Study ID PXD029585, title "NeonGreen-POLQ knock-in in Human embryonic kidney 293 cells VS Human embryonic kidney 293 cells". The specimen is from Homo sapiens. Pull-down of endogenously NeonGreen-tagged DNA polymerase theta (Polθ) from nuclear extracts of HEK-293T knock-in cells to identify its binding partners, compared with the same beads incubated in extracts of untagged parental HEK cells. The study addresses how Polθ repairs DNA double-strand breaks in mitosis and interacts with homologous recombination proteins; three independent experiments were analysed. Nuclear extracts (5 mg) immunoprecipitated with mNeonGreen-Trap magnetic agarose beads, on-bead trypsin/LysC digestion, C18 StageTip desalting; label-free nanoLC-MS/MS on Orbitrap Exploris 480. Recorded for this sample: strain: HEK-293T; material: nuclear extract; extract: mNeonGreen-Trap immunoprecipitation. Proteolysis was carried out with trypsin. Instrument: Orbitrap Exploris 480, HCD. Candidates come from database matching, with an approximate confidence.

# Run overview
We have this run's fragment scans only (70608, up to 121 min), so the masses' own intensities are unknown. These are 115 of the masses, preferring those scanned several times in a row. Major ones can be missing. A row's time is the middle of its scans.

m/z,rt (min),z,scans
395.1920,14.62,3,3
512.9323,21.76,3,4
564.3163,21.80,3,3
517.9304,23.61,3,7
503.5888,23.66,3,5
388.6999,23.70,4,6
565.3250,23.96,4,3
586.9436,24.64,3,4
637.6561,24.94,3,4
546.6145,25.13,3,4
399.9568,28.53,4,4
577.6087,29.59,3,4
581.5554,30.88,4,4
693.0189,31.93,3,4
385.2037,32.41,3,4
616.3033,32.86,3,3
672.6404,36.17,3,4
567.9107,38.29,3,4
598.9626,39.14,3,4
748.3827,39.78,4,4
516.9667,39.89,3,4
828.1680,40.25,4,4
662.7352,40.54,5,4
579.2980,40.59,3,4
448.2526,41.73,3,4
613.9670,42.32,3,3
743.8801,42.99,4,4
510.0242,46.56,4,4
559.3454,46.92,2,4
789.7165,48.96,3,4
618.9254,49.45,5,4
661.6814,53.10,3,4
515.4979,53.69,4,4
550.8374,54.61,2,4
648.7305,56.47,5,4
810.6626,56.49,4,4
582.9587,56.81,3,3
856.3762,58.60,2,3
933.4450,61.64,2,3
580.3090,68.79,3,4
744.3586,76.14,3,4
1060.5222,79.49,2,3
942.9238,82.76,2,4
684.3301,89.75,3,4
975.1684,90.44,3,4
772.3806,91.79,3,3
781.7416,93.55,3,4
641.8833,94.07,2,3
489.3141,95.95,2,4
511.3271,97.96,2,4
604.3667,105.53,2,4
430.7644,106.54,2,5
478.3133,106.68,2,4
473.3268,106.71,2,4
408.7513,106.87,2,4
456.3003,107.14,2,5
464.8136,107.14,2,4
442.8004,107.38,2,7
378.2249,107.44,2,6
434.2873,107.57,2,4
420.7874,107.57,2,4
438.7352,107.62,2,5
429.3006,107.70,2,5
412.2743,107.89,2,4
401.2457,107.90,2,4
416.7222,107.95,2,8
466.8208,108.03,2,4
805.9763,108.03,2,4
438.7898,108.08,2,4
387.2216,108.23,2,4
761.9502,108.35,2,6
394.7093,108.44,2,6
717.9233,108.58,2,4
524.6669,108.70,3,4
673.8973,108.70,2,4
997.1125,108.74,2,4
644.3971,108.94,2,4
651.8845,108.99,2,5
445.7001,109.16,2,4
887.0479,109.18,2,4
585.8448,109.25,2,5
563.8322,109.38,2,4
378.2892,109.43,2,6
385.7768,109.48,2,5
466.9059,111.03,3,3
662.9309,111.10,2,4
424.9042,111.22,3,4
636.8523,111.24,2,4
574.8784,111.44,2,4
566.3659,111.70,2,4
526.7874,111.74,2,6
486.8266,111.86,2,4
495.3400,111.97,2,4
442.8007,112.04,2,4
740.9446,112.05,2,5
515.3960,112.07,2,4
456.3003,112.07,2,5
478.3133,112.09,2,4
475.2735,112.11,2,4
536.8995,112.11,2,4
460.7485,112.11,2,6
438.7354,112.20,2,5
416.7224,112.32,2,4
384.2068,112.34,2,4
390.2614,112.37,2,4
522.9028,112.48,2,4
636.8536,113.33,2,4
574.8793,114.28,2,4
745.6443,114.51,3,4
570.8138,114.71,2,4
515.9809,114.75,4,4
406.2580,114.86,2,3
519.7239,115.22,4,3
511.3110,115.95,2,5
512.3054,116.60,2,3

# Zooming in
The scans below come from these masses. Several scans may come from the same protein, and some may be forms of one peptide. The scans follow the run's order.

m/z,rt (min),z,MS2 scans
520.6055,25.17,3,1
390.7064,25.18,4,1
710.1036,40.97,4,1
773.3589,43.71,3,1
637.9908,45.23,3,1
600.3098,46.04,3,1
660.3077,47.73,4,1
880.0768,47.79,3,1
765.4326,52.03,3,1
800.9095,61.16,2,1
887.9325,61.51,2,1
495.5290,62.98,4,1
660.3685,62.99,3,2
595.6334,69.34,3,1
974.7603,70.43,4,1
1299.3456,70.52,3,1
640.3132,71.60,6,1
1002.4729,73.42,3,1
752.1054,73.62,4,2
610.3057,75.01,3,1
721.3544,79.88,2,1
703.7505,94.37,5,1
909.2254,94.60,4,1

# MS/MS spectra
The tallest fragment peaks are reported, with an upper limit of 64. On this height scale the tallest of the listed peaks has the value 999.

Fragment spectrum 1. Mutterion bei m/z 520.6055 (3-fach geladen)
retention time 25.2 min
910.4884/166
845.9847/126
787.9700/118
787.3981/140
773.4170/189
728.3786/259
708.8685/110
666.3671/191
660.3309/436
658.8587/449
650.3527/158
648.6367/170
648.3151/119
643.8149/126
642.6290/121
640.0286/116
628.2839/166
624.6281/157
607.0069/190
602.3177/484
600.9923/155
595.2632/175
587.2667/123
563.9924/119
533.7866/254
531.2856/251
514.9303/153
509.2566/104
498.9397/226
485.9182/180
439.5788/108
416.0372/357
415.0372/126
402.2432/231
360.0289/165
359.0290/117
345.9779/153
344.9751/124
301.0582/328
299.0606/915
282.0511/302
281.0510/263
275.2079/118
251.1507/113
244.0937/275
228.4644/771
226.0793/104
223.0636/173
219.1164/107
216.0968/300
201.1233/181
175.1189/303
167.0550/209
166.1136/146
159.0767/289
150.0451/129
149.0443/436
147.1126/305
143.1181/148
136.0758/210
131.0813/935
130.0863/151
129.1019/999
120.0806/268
Hits:
#1 NELHRHIEEGLGR, probability 99%
Source protein: Mitofusin-2 (MFN2, O95140)
Identified fragments: 175.12 (y1), 402.24 (y4), 531.29 (y5), 660.33 (y6), 773.42 (y7), 910.49 (y8), 533.79 (y9^2), 602.32 (y10^2), 658.86 (y11^2), 439.58 (y11^3), 244.09 (b2), 787.40 (b6), 650.35 (y11-17^2), 226.08 (b2-18), 216.10 (a2), 514.93 (prec-17^3)

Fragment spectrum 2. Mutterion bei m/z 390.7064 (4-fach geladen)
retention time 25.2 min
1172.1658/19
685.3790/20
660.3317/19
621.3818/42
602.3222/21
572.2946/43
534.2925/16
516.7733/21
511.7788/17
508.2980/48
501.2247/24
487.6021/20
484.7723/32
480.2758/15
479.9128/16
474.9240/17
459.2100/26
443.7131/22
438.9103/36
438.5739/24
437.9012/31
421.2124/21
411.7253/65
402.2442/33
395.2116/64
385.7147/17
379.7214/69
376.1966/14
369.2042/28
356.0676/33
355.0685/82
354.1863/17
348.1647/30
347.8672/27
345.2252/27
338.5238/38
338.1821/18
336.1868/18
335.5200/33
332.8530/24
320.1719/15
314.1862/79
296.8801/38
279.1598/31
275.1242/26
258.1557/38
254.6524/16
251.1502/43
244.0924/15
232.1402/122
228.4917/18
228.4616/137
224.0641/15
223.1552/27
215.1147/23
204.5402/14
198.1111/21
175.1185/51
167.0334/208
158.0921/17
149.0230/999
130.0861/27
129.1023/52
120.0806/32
Same neutral mass as scan 1, at another charge and at about the same time. Shared peaks include scan 1's b2, y1, y4, y6 and y10^2.
Hits:
#1 NELHRHIEEGLGR, probability 90%
Source protein: Mitofusin-2 (MFN2, O95140)
Identified fragments: 175.12 (y1), 232.14 (y2), 345.23 (y3), 402.24 (y4), 660.33 (y6), 602.32 (y10^2), 244.09 (b2), 158.09 (y1-17), 215.11 (y2-17)

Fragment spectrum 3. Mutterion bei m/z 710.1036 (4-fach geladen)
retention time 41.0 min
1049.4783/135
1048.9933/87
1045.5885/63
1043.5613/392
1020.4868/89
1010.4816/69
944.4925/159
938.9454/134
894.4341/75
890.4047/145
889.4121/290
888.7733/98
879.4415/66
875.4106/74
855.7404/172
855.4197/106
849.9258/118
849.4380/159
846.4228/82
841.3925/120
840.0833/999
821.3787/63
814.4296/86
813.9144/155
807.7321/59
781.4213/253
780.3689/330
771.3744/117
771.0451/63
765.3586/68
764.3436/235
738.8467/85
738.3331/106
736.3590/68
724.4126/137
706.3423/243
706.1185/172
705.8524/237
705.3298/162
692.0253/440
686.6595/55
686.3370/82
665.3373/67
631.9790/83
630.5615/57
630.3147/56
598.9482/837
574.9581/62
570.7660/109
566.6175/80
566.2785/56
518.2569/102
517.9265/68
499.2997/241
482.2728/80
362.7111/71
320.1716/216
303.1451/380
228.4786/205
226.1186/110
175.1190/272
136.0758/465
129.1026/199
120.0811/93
Hits:
#1 YRPSMEGYRAPSRQDVYGPQPQVR, probability 99%
Source protein: Catenin delta-1 (CTNND1, O60716)
Identified fragments: 175.12 (y1), 499.30 (y4), 724.41 (y6), 362.71 (y6^2), 781.42 (y7), 944.49 (y8), 1043.56 (y9), 813.91 (y14^2), 849.44 (y15^2), 566.62 (y15^3), 692.03 (y18^3), 807.73 (y21^3), 840.08 (y22^3), 630.31 (y22^4), 320.17 (b2), 764.34 (b6), 570.77 (b9^2), 517.93 (b13^3), 598.95 (b15^3), 631.98 (b16^3), 686.34 (b17^3), 705.33 (b18^3), 780.37 (b20^3), 855.42 (b22^3), 482.27 (y4-17), 303.15 (b2-17), 889.41 (b15-17^2), 938.95 (b16-17^2), 1020.49 (b17-17^2), 1048.99 (b18-17^2), 705.85 (prec-17^4), 226.12 (int PQ), 136.08 (Imm-Y), 518.26 (b13^3 13C), 630.56 (y22^4 13C)

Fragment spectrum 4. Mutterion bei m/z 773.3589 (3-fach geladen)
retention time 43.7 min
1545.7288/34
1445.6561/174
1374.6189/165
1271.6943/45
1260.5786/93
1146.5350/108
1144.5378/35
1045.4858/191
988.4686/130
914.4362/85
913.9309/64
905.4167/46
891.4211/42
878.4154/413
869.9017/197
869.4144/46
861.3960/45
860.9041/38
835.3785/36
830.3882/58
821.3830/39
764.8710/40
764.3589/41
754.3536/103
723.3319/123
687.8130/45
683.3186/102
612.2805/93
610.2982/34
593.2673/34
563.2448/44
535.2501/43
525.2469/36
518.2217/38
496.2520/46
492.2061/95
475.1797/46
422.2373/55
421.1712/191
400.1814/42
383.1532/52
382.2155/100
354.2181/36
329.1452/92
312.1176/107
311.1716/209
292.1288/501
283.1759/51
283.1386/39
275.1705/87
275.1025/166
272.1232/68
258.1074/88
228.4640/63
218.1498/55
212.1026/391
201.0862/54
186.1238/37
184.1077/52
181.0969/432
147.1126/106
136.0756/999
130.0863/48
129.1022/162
Hits:
#1 YQEAAPNVANNTGPHAASCFGAK, probability 99%
Source protein: Catenin delta-1 (CTNND1, O60716)
Identified fragments: 147.11 (y1), 218.15 (y2), 275.17 (y3), 422.24 (y4), 525.25 (y5), 612.28 (y6), 683.32 (y7), 754.35 (y8), 891.42 (y9), 988.47 (y10), 1045.49 (y11), 1146.54 (y12), 1260.58 (y13), 1374.62 (y14), 687.81 (y14^2), 1445.66 (y15), 723.33 (y15^2), 878.42 (y18^2), 913.93 (y19^2), 292.13 (b2), 421.17 (b3), 492.21 (b4), 563.24 (b5), 129.10 (y1-18), 130.09 (y1-17), 764.36 (y16-17^2), 869.41 (y18-18^2), 869.90 (y18-17^2), 905.42 (y19-17^2), 275.10 (b2-17), 475.18 (b4-17), 535.25 (a5), 184.11 (int PN-28), 201.09 (int EA), 212.10 (int PN), 258.11 (int QE), 272.12 (int EAA), 283.14 (int APN), 311.17 (int PNV), 329.15 (int QEA), 400.18 (int QEAA), 496.25 (int PNVAN), 136.08 (Imm-Y), 914.44 (y19^2 13C)

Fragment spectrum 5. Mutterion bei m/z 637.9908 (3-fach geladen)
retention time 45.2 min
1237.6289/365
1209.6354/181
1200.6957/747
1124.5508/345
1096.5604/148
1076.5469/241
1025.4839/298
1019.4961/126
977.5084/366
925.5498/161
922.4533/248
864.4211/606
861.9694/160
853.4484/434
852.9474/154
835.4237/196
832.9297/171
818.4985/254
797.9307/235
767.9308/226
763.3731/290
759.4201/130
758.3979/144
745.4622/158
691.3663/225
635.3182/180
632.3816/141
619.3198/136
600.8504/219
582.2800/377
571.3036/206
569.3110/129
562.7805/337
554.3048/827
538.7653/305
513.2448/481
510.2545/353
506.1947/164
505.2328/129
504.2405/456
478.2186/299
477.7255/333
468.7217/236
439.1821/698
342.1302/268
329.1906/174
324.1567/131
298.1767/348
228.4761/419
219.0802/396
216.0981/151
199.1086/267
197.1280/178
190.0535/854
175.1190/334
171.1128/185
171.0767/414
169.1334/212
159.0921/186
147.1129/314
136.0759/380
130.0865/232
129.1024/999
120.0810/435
Hits:
#1 [+42.0106]-M[+15.9949]QGEAHPSASLIDRTIK, probability 90%
Source protein: Transmembrane protein 209 (TMEM209, Q96SK2)
Identified fragments: 147.11 (y1), 745.46 (y6), 1200.70 (y11), 600.85 (y11^2), 797.93 (y15^2), 861.97 (y16^2), 190.05 (b1), 129.10 (y1-18), 130.09 (y1-17), 852.95 (y16-18^2), 853.45 (y16-17^2)
Probable co-eluting peptide: AHREMLESAVLPPEDMSQSGPSGSHPQGPR [z=5] - 175.12 (y1), 329.19 (y3), 554.30 (y5), 691.37 (y6), 835.42 (y8), 922.45 (y9), 1019.50 (y10), 1025.48 (b9), 1124.55 (b10), 1237.63 (b11)

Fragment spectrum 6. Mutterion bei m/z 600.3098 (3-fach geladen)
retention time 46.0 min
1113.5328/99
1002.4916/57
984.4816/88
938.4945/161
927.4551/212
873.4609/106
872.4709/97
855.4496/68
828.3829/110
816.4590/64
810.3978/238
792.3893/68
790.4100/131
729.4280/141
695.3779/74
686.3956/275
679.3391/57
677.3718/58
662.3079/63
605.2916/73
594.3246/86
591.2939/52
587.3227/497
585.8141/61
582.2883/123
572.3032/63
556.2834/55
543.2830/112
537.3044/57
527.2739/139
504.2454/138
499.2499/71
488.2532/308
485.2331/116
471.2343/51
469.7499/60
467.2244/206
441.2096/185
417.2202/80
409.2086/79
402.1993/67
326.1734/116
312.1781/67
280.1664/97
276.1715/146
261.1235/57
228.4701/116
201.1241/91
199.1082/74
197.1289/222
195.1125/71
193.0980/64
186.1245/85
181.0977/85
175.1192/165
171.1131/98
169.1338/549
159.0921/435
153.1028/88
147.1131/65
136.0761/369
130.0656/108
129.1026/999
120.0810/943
Hits:
#1 LGGEGGKGGDVWVVAQNR, probability 99%
Source protein: GTP-binding protein 10 (GTPBP10, A4D1E9)
Identified fragments: 175.12 (y1), 417.22 (y3), 488.25 (y4), 587.32 (y5), 686.40 (y6), 872.47 (y7), 572.30 (y10^2), 171.11 (b2), 828.38 (b10), 927.46 (b11), 1113.53 (b12), 471.23 (y4-17), 855.45 (y7-17), 153.10 (b2-18), 582.29 (b7-17), 159.09 (Imm-W)

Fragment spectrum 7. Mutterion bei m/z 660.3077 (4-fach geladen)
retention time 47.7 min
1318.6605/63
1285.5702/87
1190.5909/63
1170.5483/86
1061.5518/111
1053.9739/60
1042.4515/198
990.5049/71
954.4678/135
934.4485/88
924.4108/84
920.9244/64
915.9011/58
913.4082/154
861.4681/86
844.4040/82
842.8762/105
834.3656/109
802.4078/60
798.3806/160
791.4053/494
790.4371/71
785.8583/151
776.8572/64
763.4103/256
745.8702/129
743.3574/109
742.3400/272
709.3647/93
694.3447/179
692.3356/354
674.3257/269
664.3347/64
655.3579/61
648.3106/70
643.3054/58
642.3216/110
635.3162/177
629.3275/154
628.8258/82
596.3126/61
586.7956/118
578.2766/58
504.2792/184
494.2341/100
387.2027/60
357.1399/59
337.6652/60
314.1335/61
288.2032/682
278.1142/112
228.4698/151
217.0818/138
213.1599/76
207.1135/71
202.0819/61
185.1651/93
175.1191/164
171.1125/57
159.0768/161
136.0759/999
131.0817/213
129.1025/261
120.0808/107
Hits:
#1 YRSSPTVYNSPTDKEDYMTDLR, probability 99%
Source protein: Transmembrane protein 209 (TMEM209, Q96SK2)
Identified fragments: 175.12 (y1), 288.20 (y2), 504.28 (y4), 635.32 (y5), 798.38 (y6), 913.41 (y7), 1042.45 (y8), 1170.55 (y9), 1285.57 (y10), 742.34 (y12^2), 785.86 (y13^2), 842.88 (y14^2), 924.41 (y15^2), 494.23 (b4), 692.34 (b6), 791.41 (b7), 954.47 (b8), 578.28 (b10^2), 920.92 (b16^2), 776.86 (y13-18^2), 834.37 (y14-17^2), 915.90 (y15-17^2), 674.33 (b6-18), 337.67 (b6-18^2), 387.20 (b7-18^2), 763.41 (a7), 202.08 (int NS), 217.08 (int TD), 278.11 (int YN), 314.13 (int PTD), 136.08 (Imm-Y)
Probable co-eluting peptide: SASELTAGAEAEAEEVKTGK [z=3] - 159.08 (b2), 861.47 (y8), 990.50 (y9), 1061.55 (y10), 1190.59 (y11)

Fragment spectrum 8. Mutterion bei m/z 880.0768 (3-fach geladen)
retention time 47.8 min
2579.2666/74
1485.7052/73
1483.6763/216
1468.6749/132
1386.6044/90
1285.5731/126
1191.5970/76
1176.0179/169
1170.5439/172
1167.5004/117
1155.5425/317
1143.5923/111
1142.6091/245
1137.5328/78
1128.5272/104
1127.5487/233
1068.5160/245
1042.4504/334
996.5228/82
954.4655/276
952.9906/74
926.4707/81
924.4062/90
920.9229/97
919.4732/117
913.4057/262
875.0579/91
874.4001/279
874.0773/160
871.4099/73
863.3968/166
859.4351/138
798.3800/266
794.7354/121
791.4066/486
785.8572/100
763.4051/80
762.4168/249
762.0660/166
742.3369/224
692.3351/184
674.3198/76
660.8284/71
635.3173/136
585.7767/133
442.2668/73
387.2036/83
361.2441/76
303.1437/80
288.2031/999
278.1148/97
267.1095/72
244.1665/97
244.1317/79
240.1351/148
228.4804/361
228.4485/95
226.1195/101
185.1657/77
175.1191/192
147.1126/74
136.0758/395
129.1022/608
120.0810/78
Same neutral mass as scan 7, in a different charge state and at about the same time. Shared peaks include that scan's y6, y7, y8, y9, y10, y12^2, y13^2 and y15^2.
Hits:
#1 YRSSPTVYNSPTDKEDYMTDLR, probability 99%
Source protein: Transmembrane protein 209 (TMEM209, Q96SK2)
Identified fragments: 175.12 (y1), 288.20 (y2), 635.32 (y5), 798.38 (y6), 913.41 (y7), 1042.45 (y8), 1170.54 (y9), 585.78 (y9^2), 1285.57 (y10), 1386.60 (y11), 1483.68 (y12), 742.34 (y12^2), 785.86 (y13^2), 924.41 (y15^2), 692.34 (b6), 791.41 (b7), 954.47 (b8), 1068.52 (b9), 1155.54 (b10), 1468.67 (b13), 863.40 (b15^2), 920.92 (b16^2), 1176.02 (b20^2), 244.13 (y4-17^2), 303.14 (b2-17), 674.32 (b6-18), 387.20 (b7-18^2), 1137.53 (b10-18), 1167.50 (b20-17^2), 763.41 (a7), 926.47 (a8), 1127.55 (a10), 874.08 (prec-18^3), 874.40 (prec-17^3), 278.11 (int YN), 136.08 (Imm-Y)

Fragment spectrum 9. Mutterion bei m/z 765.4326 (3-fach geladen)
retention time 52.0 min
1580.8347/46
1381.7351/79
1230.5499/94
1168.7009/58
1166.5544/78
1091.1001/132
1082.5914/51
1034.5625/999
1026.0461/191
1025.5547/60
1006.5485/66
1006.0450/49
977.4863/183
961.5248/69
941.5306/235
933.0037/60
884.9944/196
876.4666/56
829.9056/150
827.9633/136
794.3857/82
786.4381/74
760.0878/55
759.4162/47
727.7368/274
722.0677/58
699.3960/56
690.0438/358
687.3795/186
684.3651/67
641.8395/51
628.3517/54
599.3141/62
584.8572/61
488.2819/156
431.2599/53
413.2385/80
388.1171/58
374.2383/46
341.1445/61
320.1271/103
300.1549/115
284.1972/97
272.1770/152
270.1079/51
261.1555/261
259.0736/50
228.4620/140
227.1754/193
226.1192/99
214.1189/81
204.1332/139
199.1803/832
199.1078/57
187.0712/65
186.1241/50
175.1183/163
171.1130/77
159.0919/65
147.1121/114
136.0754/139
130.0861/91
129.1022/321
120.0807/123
Hits:
#1 IIGELNKENDRILVAQGGLGGK, probability 99%
Source protein: GTP-binding protein 10 (GTPBP10, A4D1E9)
Identified fragments: 147.11 (y1), 204.13 (y2), 261.16 (y3), 374.24 (y4), 431.26 (y5), 488.28 (y6), 687.38 (y8), 786.44 (y9), 1168.70 (y12), 584.86 (y12^2), 699.40 (y14^2), 827.96 (y16^2), 884.99 (y17^2), 941.53 (y18^2), 1006.05 (y19^2), 1034.56 (y20^2), 690.04 (y20^3), 1091.10 (y21^2), 727.74 (y21^3), 227.18 (b2), 284.20 (b3), 413.24 (b4), 641.84 (b11^2), 129.10 (y1-18), 130.09 (y1-17), 186.12 (y2-18), 599.31 (y7-17), 876.47 (y17-17^2), 933.00 (y18-17^2), 1025.55 (y20-18^2), 1026.05 (y20-17^2), 1082.59 (y21-17^2), 199.18 (a2), 759.42 (prec-18^3), 171.11 (int IG), 187.07 (int GE), 300.15 (int IGE), 1006.55 (y19^2 13C)

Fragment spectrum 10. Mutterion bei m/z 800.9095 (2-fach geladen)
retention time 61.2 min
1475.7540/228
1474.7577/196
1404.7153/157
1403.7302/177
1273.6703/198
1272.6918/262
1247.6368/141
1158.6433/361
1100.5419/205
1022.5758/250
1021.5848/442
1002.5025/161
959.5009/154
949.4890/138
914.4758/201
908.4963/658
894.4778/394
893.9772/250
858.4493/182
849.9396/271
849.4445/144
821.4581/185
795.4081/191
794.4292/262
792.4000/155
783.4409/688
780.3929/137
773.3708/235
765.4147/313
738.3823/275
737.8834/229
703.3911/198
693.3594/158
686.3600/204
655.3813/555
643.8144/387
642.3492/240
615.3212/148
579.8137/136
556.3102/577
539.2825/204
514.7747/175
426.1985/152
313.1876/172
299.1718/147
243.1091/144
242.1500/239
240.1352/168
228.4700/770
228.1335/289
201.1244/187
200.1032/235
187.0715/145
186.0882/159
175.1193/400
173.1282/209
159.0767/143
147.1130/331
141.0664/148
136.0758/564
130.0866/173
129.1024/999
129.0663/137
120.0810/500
Hits: no reliable match

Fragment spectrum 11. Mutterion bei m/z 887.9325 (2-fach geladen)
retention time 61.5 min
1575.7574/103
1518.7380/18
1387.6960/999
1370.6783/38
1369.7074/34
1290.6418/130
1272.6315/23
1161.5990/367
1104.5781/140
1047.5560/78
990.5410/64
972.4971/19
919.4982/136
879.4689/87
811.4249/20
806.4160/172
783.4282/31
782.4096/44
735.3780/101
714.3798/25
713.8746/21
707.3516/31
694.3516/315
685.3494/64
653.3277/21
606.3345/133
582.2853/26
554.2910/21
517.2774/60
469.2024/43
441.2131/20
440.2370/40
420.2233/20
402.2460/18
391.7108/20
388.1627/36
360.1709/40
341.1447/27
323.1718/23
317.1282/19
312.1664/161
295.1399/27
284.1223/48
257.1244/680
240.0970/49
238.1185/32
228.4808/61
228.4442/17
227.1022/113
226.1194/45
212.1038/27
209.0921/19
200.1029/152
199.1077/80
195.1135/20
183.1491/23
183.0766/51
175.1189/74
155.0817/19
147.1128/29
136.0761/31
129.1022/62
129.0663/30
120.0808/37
Hits:
#1 AQGMPEGGGALAEGFQVR, probability 99%
Source protein: Mitofusin-2 (MFN2, O95140)
Identified fragments: 175.12 (y1), 402.25 (y3), 606.33 (y5), 735.38 (y6), 806.42 (y7), 919.50 (y8), 990.54 (y9), 1047.56 (y10), 1104.58 (y11), 1161.60 (y12), 1290.64 (y13), 1387.70 (y14), 694.35 (y14^2), 1518.74 (y15), 1575.76 (y16), 200.10 (b2), 257.12 (b3), 388.16 (b4), 1272.63 (y13-18), 1370.68 (y14-17), 685.35 (y14-18^2), 183.08 (b2-17), 240.10 (b3-17), 360.17 (a4), 129.07 (int GA), 199.11 (int PE-28), 209.09 (int PE-18), 227.10 (int PE), 284.12 (int PEG), 317.13 (int QGM), 341.14 (int PEGG), 469.20 (int PEGGGA), 120.08 (Imm-F)

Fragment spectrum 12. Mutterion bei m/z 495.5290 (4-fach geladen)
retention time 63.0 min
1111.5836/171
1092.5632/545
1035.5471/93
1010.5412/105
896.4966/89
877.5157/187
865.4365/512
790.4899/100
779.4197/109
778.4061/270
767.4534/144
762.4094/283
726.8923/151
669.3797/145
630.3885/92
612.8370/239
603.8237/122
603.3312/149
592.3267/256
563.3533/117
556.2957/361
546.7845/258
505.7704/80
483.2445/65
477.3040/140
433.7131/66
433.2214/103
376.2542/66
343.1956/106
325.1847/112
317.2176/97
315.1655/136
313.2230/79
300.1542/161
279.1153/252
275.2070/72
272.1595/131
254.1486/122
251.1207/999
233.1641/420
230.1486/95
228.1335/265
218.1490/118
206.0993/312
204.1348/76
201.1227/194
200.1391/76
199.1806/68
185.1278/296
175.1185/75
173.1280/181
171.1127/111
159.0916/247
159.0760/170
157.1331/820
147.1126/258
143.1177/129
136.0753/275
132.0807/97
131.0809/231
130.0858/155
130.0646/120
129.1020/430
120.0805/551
Hits:
#1 ALSAIADLLTNEHERVVK, probability 99%
Source protein: Catenin delta-1 (CTNND1, O60716)
Identified fragments: 147.11 (y1), 173.13 (y3^2), 630.39 (y5), 767.45 (y6), 896.50 (y7), 1010.54 (y8), 505.77 (y8^2), 1111.58 (y9), 556.30 (y9^2), 612.84 (y10^2), 669.38 (y11^2), 726.89 (y12^2), 762.41 (y13^2), 185.13 (b2), 272.16 (b3), 343.20 (b4), 129.10 (y1-18), 130.09 (y1-17), 254.15 (b3-18), 325.18 (b4-18), 157.13 (a2), 300.15 (int IAD)
Probable co-eluting peptide: MFIGGLSWDTTKK [z=3] - 275.21 (y2), 279.12 (b2), 376.25 (y3), 477.30 (y4), 592.33 (y5), 778.41 (y6), 865.44 (y7), 1035.55 (y9), 1092.56 (y10)

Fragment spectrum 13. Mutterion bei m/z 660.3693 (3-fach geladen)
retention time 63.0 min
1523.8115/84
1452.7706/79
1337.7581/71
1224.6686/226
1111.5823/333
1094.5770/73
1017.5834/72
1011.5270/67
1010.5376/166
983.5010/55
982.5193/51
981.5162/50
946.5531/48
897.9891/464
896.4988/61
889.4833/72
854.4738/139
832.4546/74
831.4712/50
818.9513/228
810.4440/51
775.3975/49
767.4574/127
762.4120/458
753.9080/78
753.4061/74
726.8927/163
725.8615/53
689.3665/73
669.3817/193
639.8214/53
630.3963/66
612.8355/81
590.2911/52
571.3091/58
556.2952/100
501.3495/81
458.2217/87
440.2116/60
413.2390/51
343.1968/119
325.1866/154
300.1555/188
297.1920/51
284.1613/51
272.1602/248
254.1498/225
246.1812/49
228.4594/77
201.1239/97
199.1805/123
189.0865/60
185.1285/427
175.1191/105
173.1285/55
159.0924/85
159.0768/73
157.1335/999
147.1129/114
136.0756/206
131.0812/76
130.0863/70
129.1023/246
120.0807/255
Same neutral mass as scan 12, at another charge and at about the same time. Shared peaks include scan 12's y7, y8, y9, y9^2, y10^2, y11^2, y12^2 and y13^2.
Hits:
#1 ALSAIADLLTNEHERVVK, probability 99%
Source protein: Catenin delta-1 (CTNND1, O60716)
Identified fragments: 147.11 (y1), 246.18 (y2), 173.13 (y3^2), 501.35 (y4), 630.40 (y5), 767.46 (y6), 896.50 (y7), 1010.54 (y8), 1111.58 (y9), 556.30 (y9^2), 1224.67 (y10), 612.84 (y10^2), 1337.76 (y11), 669.38 (y11^2), 1452.77 (y12), 726.89 (y12^2), 1523.81 (y13), 762.41 (y13^2), 818.95 (y14^2), 854.47 (y15^2), 897.99 (y16^2), 185.13 (b2), 272.16 (b3), 343.20 (b4), 129.10 (y1-18), 130.09 (y1-17), 753.41 (y13-18^2), 753.91 (y13-17^2), 810.44 (y14-17^2), 889.48 (y16-17^2), 254.15 (b3-18), 325.19 (b4-18), 157.13 (a2), 131.08 (int SA-28), 159.08 (int SA), 201.12 (int LS), 300.16 (int IAD), 413.24 (int IADL), 458.22 (int LTNE)

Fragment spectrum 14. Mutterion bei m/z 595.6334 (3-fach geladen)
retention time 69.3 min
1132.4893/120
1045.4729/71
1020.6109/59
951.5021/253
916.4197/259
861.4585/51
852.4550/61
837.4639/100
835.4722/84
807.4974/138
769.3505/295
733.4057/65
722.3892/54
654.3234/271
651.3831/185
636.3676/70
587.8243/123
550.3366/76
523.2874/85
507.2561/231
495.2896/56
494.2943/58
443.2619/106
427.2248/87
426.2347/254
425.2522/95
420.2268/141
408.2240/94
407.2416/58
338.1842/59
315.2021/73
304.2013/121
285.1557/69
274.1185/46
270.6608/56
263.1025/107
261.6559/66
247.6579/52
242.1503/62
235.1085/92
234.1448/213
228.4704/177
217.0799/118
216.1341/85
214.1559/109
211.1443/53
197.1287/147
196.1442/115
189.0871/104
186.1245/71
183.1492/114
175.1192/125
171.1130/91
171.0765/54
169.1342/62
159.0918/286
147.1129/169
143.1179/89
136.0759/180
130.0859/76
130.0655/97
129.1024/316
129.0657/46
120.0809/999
Hits:
#1 QSKVPLSEFDFSWSK, probability 99%
Source protein: ATP-dependent RNA helicase DDX18 (DDX18, Q9NVP1)
Identified fragments: 147.11 (y1), 234.14 (y2), 420.23 (y3), 507.26 (y4), 654.32 (y5), 769.35 (y6), 916.42 (y7), 1132.49 (y9), 443.26 (b4), 270.66 (b5^2), 129.10 (y1-18), 130.09 (y1-17), 216.13 (y2-18), 425.25 (b4-18), 426.23 (b4-17), 523.29 (b5-17), 261.66 (b5-18^2), 636.37 (b6-17), 169.13 (int VP-28), 183.15 (int PL-28), 189.09 (int SE-28), 197.13 (int VP), 211.14 (int PL), 217.08 (int SE), 235.11 (int FS), 263.10 (int FD), 274.12 (int SW), 315.20 (int SKV), 120.08 (Imm-F), 159.09 (Imm-W)
Probable co-eluting peptide: VANVSLLALYK [z=2] - 171.11 (b2), 285.16 (b3), 494.29 (y4), 807.50 (y7), 1020.61 (y9)

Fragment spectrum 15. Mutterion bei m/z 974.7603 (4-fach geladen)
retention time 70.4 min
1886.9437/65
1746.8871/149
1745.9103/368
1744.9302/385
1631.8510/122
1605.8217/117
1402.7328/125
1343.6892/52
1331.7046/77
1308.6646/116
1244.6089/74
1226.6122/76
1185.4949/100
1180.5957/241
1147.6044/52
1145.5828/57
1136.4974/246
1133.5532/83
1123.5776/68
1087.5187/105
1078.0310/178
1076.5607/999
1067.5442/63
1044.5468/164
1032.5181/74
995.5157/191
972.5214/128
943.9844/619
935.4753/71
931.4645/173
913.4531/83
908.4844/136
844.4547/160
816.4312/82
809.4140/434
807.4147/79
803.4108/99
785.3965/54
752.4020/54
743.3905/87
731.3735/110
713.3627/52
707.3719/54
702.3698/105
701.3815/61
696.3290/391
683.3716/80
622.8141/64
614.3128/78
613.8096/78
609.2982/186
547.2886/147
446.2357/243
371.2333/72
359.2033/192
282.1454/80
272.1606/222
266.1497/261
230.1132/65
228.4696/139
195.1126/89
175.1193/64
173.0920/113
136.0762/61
Hits:
#1 TAVVQTTPPHDLAATQIPPAPPSPSIQGQSVLSYSPSR, probability 99%
Source protein: Transmembrane protein 209 (TMEM209, Q96SK2)
Identified fragments: 175.12 (y1), 359.20 (y3), 446.24 (y4), 609.30 (y5), 696.33 (y6), 809.41 (y7), 908.48 (y8), 995.52 (y9), 1123.58 (y10), 1180.60 (y11), 1308.66 (y12), 1605.82 (y15), 803.41 (y15^2), 1886.94 (y18), 943.98 (y18^2), 1076.56 (y21^2), 173.09 (b2), 272.16 (b3), 371.23 (b4), 701.38 (b7), 1331.70 (b13), 1402.73 (b14), 752.40 (b15^2), 1631.85 (b16), 816.43 (b16^2), 1744.93 (b17), 702.37 (y13-18^2), 935.48 (y18-17^2), 1067.54 (y21-18^2), 683.37 (b7-18), 743.39 (b15-18^2), 807.41 (b16-18^2), 195.11 (int PP), 230.11 (int QT), 266.15 (int PPA), 282.15 (int PPS), 547.29 (int PPAPPS), 136.08 (Imm-Y)

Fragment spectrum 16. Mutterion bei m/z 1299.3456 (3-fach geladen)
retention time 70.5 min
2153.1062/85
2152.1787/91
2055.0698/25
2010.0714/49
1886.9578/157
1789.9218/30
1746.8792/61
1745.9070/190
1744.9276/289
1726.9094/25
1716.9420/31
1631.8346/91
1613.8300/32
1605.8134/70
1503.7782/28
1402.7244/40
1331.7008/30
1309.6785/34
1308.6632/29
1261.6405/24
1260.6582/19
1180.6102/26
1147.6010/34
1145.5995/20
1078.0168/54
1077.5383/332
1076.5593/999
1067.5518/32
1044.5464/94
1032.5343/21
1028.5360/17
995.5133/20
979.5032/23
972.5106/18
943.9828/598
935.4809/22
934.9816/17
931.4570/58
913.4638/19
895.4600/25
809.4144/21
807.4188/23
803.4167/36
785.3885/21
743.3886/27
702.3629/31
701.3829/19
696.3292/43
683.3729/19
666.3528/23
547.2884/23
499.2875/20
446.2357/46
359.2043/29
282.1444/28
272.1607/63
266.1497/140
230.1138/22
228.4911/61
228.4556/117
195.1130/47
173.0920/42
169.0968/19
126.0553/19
The same neutral mass as scan 15, in a different charge state and at about the same time. The peaks in common include that scan's y9, y11, y12, y15, y15^2, y18, y18^2 and y21^2.
Hits:
#1 TAVVQTTPPHDLAATQIPPAPPSPSIQGQSVLSYSPSR, probability 99%
Source protein: Transmembrane protein 209 (TMEM209, Q96SK2)
Identified fragments: 359.20 (y3), 446.24 (y4), 696.33 (y6), 809.41 (y7), 995.51 (y9), 1180.61 (y11), 1308.66 (y12), 1605.81 (y15), 803.42 (y15^2), 1789.92 (y17), 895.46 (y17^2), 1886.96 (y18), 943.98 (y18^2), 979.50 (y19^2), 2055.07 (y20), 1076.56 (y21^2), 173.09 (b2), 272.16 (b3), 499.29 (b5), 701.38 (b7), 1032.53 (b10), 1260.66 (b12), 1331.70 (b13), 666.35 (b13^2), 1402.72 (b14), 1503.78 (b15), 1631.83 (b16), 1744.93 (b17), 2010.07 (b20), 702.36 (y13-18^2), 934.98 (y18-18^2), 935.48 (y18-17^2), 1067.55 (y21-18^2), 1309.68 (y26-18^2), 683.37 (b7-18), 743.39 (b15-18^2), 1613.83 (b16-18), 807.42 (b16-18^2), 1726.91 (b17-18), 169.10 (int PA), 195.11 (int PP), 230.11 (int QT), 266.15 (int PPA), 282.14 (int PPS), 547.29 (int PPAPPS)

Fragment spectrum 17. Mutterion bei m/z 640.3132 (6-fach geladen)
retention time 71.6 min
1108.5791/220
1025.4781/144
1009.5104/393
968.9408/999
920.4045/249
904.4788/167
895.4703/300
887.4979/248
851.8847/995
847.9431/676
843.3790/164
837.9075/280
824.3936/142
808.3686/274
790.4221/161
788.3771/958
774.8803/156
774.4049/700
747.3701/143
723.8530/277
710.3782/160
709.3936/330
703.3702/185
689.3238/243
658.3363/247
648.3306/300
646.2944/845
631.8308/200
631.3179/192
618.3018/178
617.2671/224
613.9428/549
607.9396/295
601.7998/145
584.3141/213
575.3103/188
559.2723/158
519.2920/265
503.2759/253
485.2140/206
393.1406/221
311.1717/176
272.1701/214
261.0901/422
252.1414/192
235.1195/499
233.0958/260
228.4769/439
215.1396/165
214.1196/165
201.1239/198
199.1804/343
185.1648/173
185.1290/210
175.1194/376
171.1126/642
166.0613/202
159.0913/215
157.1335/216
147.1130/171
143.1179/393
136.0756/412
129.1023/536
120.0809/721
Hits:
#1 MEIVDHALHALTDEVIIPHSGWEREPNEDCKPR, probability 90%
Source protein: Catenin delta-1 (CTNND1, O60716)
Identified fragments: 175.12 (y1), 272.17 (y2), 503.28 (y4), 252.14 (y4^2), 618.30 (y5), 808.37 (y13^2), 851.88 (y14^2), 920.40 (y15^2), 613.94 (y15^3), 968.94 (y16^2), 646.29 (y16^3), 1025.48 (y17^2), 261.09 (b2), 559.27 (b10^2), 723.85 (b13^2), 788.38 (b14^2), 837.91 (b15^2), 843.38 (y7-18), 233.10 (a2), 159.09 (Imm-W)

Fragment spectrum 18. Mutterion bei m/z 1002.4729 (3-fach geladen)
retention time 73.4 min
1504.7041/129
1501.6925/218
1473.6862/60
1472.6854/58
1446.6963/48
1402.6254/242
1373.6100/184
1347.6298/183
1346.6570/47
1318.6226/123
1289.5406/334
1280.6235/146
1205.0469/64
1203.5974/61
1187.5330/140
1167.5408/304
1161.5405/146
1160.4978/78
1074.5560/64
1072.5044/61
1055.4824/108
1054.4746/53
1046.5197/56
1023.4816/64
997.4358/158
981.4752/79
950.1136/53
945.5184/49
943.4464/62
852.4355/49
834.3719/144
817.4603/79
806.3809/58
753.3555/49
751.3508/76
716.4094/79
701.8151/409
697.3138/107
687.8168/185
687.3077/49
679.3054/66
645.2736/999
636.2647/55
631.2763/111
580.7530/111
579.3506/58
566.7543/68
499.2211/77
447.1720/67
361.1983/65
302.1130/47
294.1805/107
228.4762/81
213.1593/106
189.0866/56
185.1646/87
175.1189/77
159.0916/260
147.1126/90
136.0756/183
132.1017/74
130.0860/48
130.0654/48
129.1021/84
Hits:
#1 AQGMPEGGGALAEGFQVRMFEFQNFER selected as M+2, probability 40%
Source protein: Mitofusin-2 (MFN2, O95140), if the peptide is right
Identified fragments: 175.12 (y1), 1402.63 (y25^2), 1373.61 (b15), 1501.69 (b16), 1473.69 (a16)

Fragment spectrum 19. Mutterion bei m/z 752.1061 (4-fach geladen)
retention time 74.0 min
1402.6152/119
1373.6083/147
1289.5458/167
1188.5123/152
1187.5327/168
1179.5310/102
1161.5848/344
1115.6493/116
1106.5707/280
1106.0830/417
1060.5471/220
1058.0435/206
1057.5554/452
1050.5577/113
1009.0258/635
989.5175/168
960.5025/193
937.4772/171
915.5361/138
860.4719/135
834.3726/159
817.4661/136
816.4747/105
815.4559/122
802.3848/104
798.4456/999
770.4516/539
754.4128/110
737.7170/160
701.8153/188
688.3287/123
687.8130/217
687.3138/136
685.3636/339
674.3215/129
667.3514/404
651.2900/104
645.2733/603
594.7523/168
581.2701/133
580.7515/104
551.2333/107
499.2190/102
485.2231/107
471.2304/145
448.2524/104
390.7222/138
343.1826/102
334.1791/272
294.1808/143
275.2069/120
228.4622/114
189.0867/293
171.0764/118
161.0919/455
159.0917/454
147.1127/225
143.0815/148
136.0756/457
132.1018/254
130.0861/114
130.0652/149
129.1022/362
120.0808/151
Hits: no peptide assigned

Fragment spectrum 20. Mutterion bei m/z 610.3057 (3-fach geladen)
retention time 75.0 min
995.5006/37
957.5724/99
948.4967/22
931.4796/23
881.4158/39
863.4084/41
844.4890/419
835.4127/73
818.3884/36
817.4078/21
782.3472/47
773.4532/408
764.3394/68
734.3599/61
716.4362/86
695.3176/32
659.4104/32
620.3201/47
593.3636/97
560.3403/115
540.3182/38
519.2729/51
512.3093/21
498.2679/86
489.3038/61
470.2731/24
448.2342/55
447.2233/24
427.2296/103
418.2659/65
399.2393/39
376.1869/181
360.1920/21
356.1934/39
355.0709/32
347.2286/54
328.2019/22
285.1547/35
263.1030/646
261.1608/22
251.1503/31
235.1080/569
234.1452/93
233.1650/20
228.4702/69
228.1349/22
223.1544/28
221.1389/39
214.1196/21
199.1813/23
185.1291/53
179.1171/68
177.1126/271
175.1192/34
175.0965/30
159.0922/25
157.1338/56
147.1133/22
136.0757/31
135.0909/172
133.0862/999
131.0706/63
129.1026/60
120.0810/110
Hits:
#1 HIEWESVLTNTAGCLR, probability 90%
Source protein: Catenin delta-1 (CTNND1, O60716)
Identified fragments: 175.12 (y1), 448.23 (y4), 519.27 (y5), 620.32 (y6), 734.36 (y7), 835.41 (y8), 948.50 (y9), 251.15 (b2), 695.32 (b5), 782.35 (b6), 881.42 (b7), 818.39 (y8-17), 764.34 (b6-18), 863.41 (b7-18), 223.15 (a2), 159.09 (Imm-W)
Probable co-eluting peptide: DFLAGGVAAAISK [z=2] - 147.11 (y1), 234.15 (y2), 263.10 (b2), 347.23 (y3), 376.19 (b3), 418.27 (y4), 447.22 (b4), 489.30 (y5), 560.34 (y6), 659.41 (y7), 716.44 (y8), 773.45 (y9), 844.49 (y10), 957.57 (y11)

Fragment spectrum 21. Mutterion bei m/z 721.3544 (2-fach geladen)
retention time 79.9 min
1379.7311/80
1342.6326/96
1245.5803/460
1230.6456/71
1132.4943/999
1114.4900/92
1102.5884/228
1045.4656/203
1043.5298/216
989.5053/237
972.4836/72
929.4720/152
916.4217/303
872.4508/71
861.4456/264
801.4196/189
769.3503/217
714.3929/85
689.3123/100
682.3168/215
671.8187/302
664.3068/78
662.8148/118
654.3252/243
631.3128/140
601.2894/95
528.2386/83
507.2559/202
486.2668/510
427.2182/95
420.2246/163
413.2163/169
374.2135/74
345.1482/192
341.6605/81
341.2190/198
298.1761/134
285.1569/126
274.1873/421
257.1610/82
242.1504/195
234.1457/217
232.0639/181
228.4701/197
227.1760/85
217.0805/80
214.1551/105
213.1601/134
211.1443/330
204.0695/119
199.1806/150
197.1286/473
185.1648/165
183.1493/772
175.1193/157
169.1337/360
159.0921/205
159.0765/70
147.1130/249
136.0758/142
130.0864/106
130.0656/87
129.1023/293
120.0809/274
Relative to scan 14, the neutral mass is about 343.18 Da lighter. Recurring here: that scan's y1, y2, y3, y4, y5, y6, y7 and y9.
Hits:
#1 VPLSEFDFSWSK, probability 99%
Source protein: ATP-dependent RNA helicase DDX18 (DDX18, Q9NVP1)
Identified fragments: 147.11 (y1), 234.15 (y2), 420.22 (y3), 507.26 (y4), 654.33 (y5), 769.35 (y6), 916.42 (y7), 1045.47 (y8), 1132.49 (y9), 1245.58 (y10), 1342.63 (y11), 671.82 (y11^2), 197.13 (b2), 129.10 (y1-18), 130.09 (y1-17), 1114.49 (y9-18), 662.81 (y11-18^2), 169.13 (a2), 183.15 (int PL-28), 211.14 (int PL), 217.08 (int SE), 298.18 (int PLS), 427.22 (int PLSE), 689.31 (int PLSEFD), 120.08 (Imm-F), 159.09 (Imm-W)

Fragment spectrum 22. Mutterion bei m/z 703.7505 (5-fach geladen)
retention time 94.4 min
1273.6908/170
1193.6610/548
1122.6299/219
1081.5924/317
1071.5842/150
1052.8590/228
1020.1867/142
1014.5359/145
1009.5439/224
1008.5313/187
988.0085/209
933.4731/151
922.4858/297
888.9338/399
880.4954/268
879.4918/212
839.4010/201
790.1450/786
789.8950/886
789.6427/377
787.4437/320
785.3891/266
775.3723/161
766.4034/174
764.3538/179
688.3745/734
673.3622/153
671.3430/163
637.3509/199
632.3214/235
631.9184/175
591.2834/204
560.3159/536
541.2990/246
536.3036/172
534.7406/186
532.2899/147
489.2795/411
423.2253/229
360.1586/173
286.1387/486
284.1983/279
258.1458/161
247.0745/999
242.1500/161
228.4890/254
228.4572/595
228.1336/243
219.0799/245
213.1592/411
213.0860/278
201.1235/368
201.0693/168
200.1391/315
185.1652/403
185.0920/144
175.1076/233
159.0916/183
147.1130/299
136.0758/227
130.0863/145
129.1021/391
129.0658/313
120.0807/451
Hits:
#1 MDLPDAQDKFHELMSQLQNPKDFLHLFEK, probability 90%
Source protein: GTP-binding protein 10 (GTPBP10, A4D1E9)
Identified fragments: 147.11 (y1), 423.23 (y3), 536.30 (y4), 673.36 (y5), 1273.69 (y10), 637.35 (y10^2), 922.49 (y15^2), 988.01 (y16^2), 1020.19 (y25^3), 631.92 (y26^5), 247.07 (b2), 360.16 (b3), 129.10 (y1-18), 130.09 (y1-17), 258.15 (y2-18), 219.08 (a2), 120.08 (Imm-F)

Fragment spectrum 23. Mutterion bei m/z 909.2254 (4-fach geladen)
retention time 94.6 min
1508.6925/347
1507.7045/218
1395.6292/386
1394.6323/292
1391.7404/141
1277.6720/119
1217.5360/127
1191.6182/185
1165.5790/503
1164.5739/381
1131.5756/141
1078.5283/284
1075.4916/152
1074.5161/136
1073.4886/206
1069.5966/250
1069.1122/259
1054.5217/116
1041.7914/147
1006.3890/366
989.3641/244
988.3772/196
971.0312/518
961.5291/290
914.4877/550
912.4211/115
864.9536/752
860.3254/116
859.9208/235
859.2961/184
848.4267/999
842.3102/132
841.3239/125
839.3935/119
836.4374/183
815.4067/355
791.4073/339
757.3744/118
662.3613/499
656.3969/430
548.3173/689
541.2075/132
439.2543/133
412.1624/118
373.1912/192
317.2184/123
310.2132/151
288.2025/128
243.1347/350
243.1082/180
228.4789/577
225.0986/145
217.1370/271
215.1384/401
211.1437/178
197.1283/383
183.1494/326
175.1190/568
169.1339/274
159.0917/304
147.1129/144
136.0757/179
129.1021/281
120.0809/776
Hits:
#1 ELLTEFGYKGEETPVIVGSALCALEGRDPELGLK, probability 60%
Source protein: Elongation factor Tu, mitochondrial (TUFM, P49411), if the peptide is right
Identified fragments: 147.11 (y1), 317.22 (y3), 656.40 (y6), 836.44 (y16^2), 864.95 (y17^2), 914.49 (y18^2), 971.03 (y19^2), 243.13 (b2), 129.10 (y1-18), 439.25 (b4-18), 215.14 (a2), 310.21 (int PVI), 120.08 (Imm-F), 136.08 (Imm-Y)

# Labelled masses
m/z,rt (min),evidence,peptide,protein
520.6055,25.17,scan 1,NELHRHIEEGLGR,MFN2
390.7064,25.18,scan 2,NELHRHIEEGLGR,MFN2
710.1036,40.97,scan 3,YRPSMEGYRAPSRQDVYGPQPQVR,CTNND1
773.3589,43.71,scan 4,YQEAAPNVANNTGPHAASCFGAK,CTNND1
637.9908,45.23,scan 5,[+42.0106]-M[+15.9949]QGEAHPSASLIDRTIK,TMEM209
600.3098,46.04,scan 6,LGGEGGKGGDVWVVAQNR,GTPBP10
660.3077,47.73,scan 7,YRSSPTVYNSPTDKEDYMTDLR,TMEM209
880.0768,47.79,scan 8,YRSSPTVYNSPTDKEDYMTDLR,TMEM209
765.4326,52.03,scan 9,IIGELNKENDRILVAQGGLGGK,GTPBP10
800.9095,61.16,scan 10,unassigned,-
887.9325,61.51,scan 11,AQGMPEGGGALAEGFQVR,MFN2
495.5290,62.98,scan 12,ALSAIADLLTNEHERVVK,CTNND1
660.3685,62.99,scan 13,ALSAIADLLTNEHERVVK,CTNND1
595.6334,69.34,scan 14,QSKVPLSEFDFSWSK,DDX18
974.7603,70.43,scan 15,TAVVQTTPPHDLAATQIPPAPPSPSIQGQSVLSYSPSR,TMEM209
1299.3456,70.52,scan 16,TAVVQTTPPHDLAATQIPPAPPSPSIQGQSVLSYSPSR,TMEM209
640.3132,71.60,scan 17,MEIVDHALHALTDEVIIPHSGWEREPNEDCKPR,CTNND1
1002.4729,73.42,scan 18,AQGMPEGGGALAEGFQVRMFEFQNFER selected as M+2 (only a guess),"MFN2, if the peptide is right"
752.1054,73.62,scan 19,unassigned,-
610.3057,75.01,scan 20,HIEWESVLTNTAGCLR,CTNND1
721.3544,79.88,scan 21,VPLSEFDFSWSK,DDX18
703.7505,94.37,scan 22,MDLPDAQDKFHELMSQLQNPKDFLHLFEK,GTPBP10
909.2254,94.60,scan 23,ELLTEFGYKGEETPVIVGSALCALEGRDPELGLK (uncertain),"TUFM, if the peptide is right"

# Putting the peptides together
- Scans 1, 2 and 11: 2 peptides of Mitofusin-2 (MFN2, O95140). These scans cover residues 317-334 and 464-476 of its 757 residues. Scan 18 may belong here too.
- Scans 3, 4, 12, 13, 17 and 20: 5 peptides of Catenin delta-1 (CTNND1, O60716). These scans cover residues 241-264, 487-535, 600-622 and 711-728 of its 968 residues.
- Scans 5, 7, 8, 15 and 16: 3 peptides of Transmembrane protein 209 (TMEM209, Q96SK2). These scans cover residues 2-18, 109-146 and 219-240 of its 561 residues.
- Scans 6, 9 and 22: 3 peptides of GTP-binding protein 10 (GTPBP10, A4D1E9). These scans cover residues 35-52, 105-126 and 280-308 of its 387 residues.
- Scans 14 and 21: 2 peptides of ATP-dependent RNA helicase DDX18 (DDX18, Q9NVP1). These scans cover residues 543-557 of its 670 residues.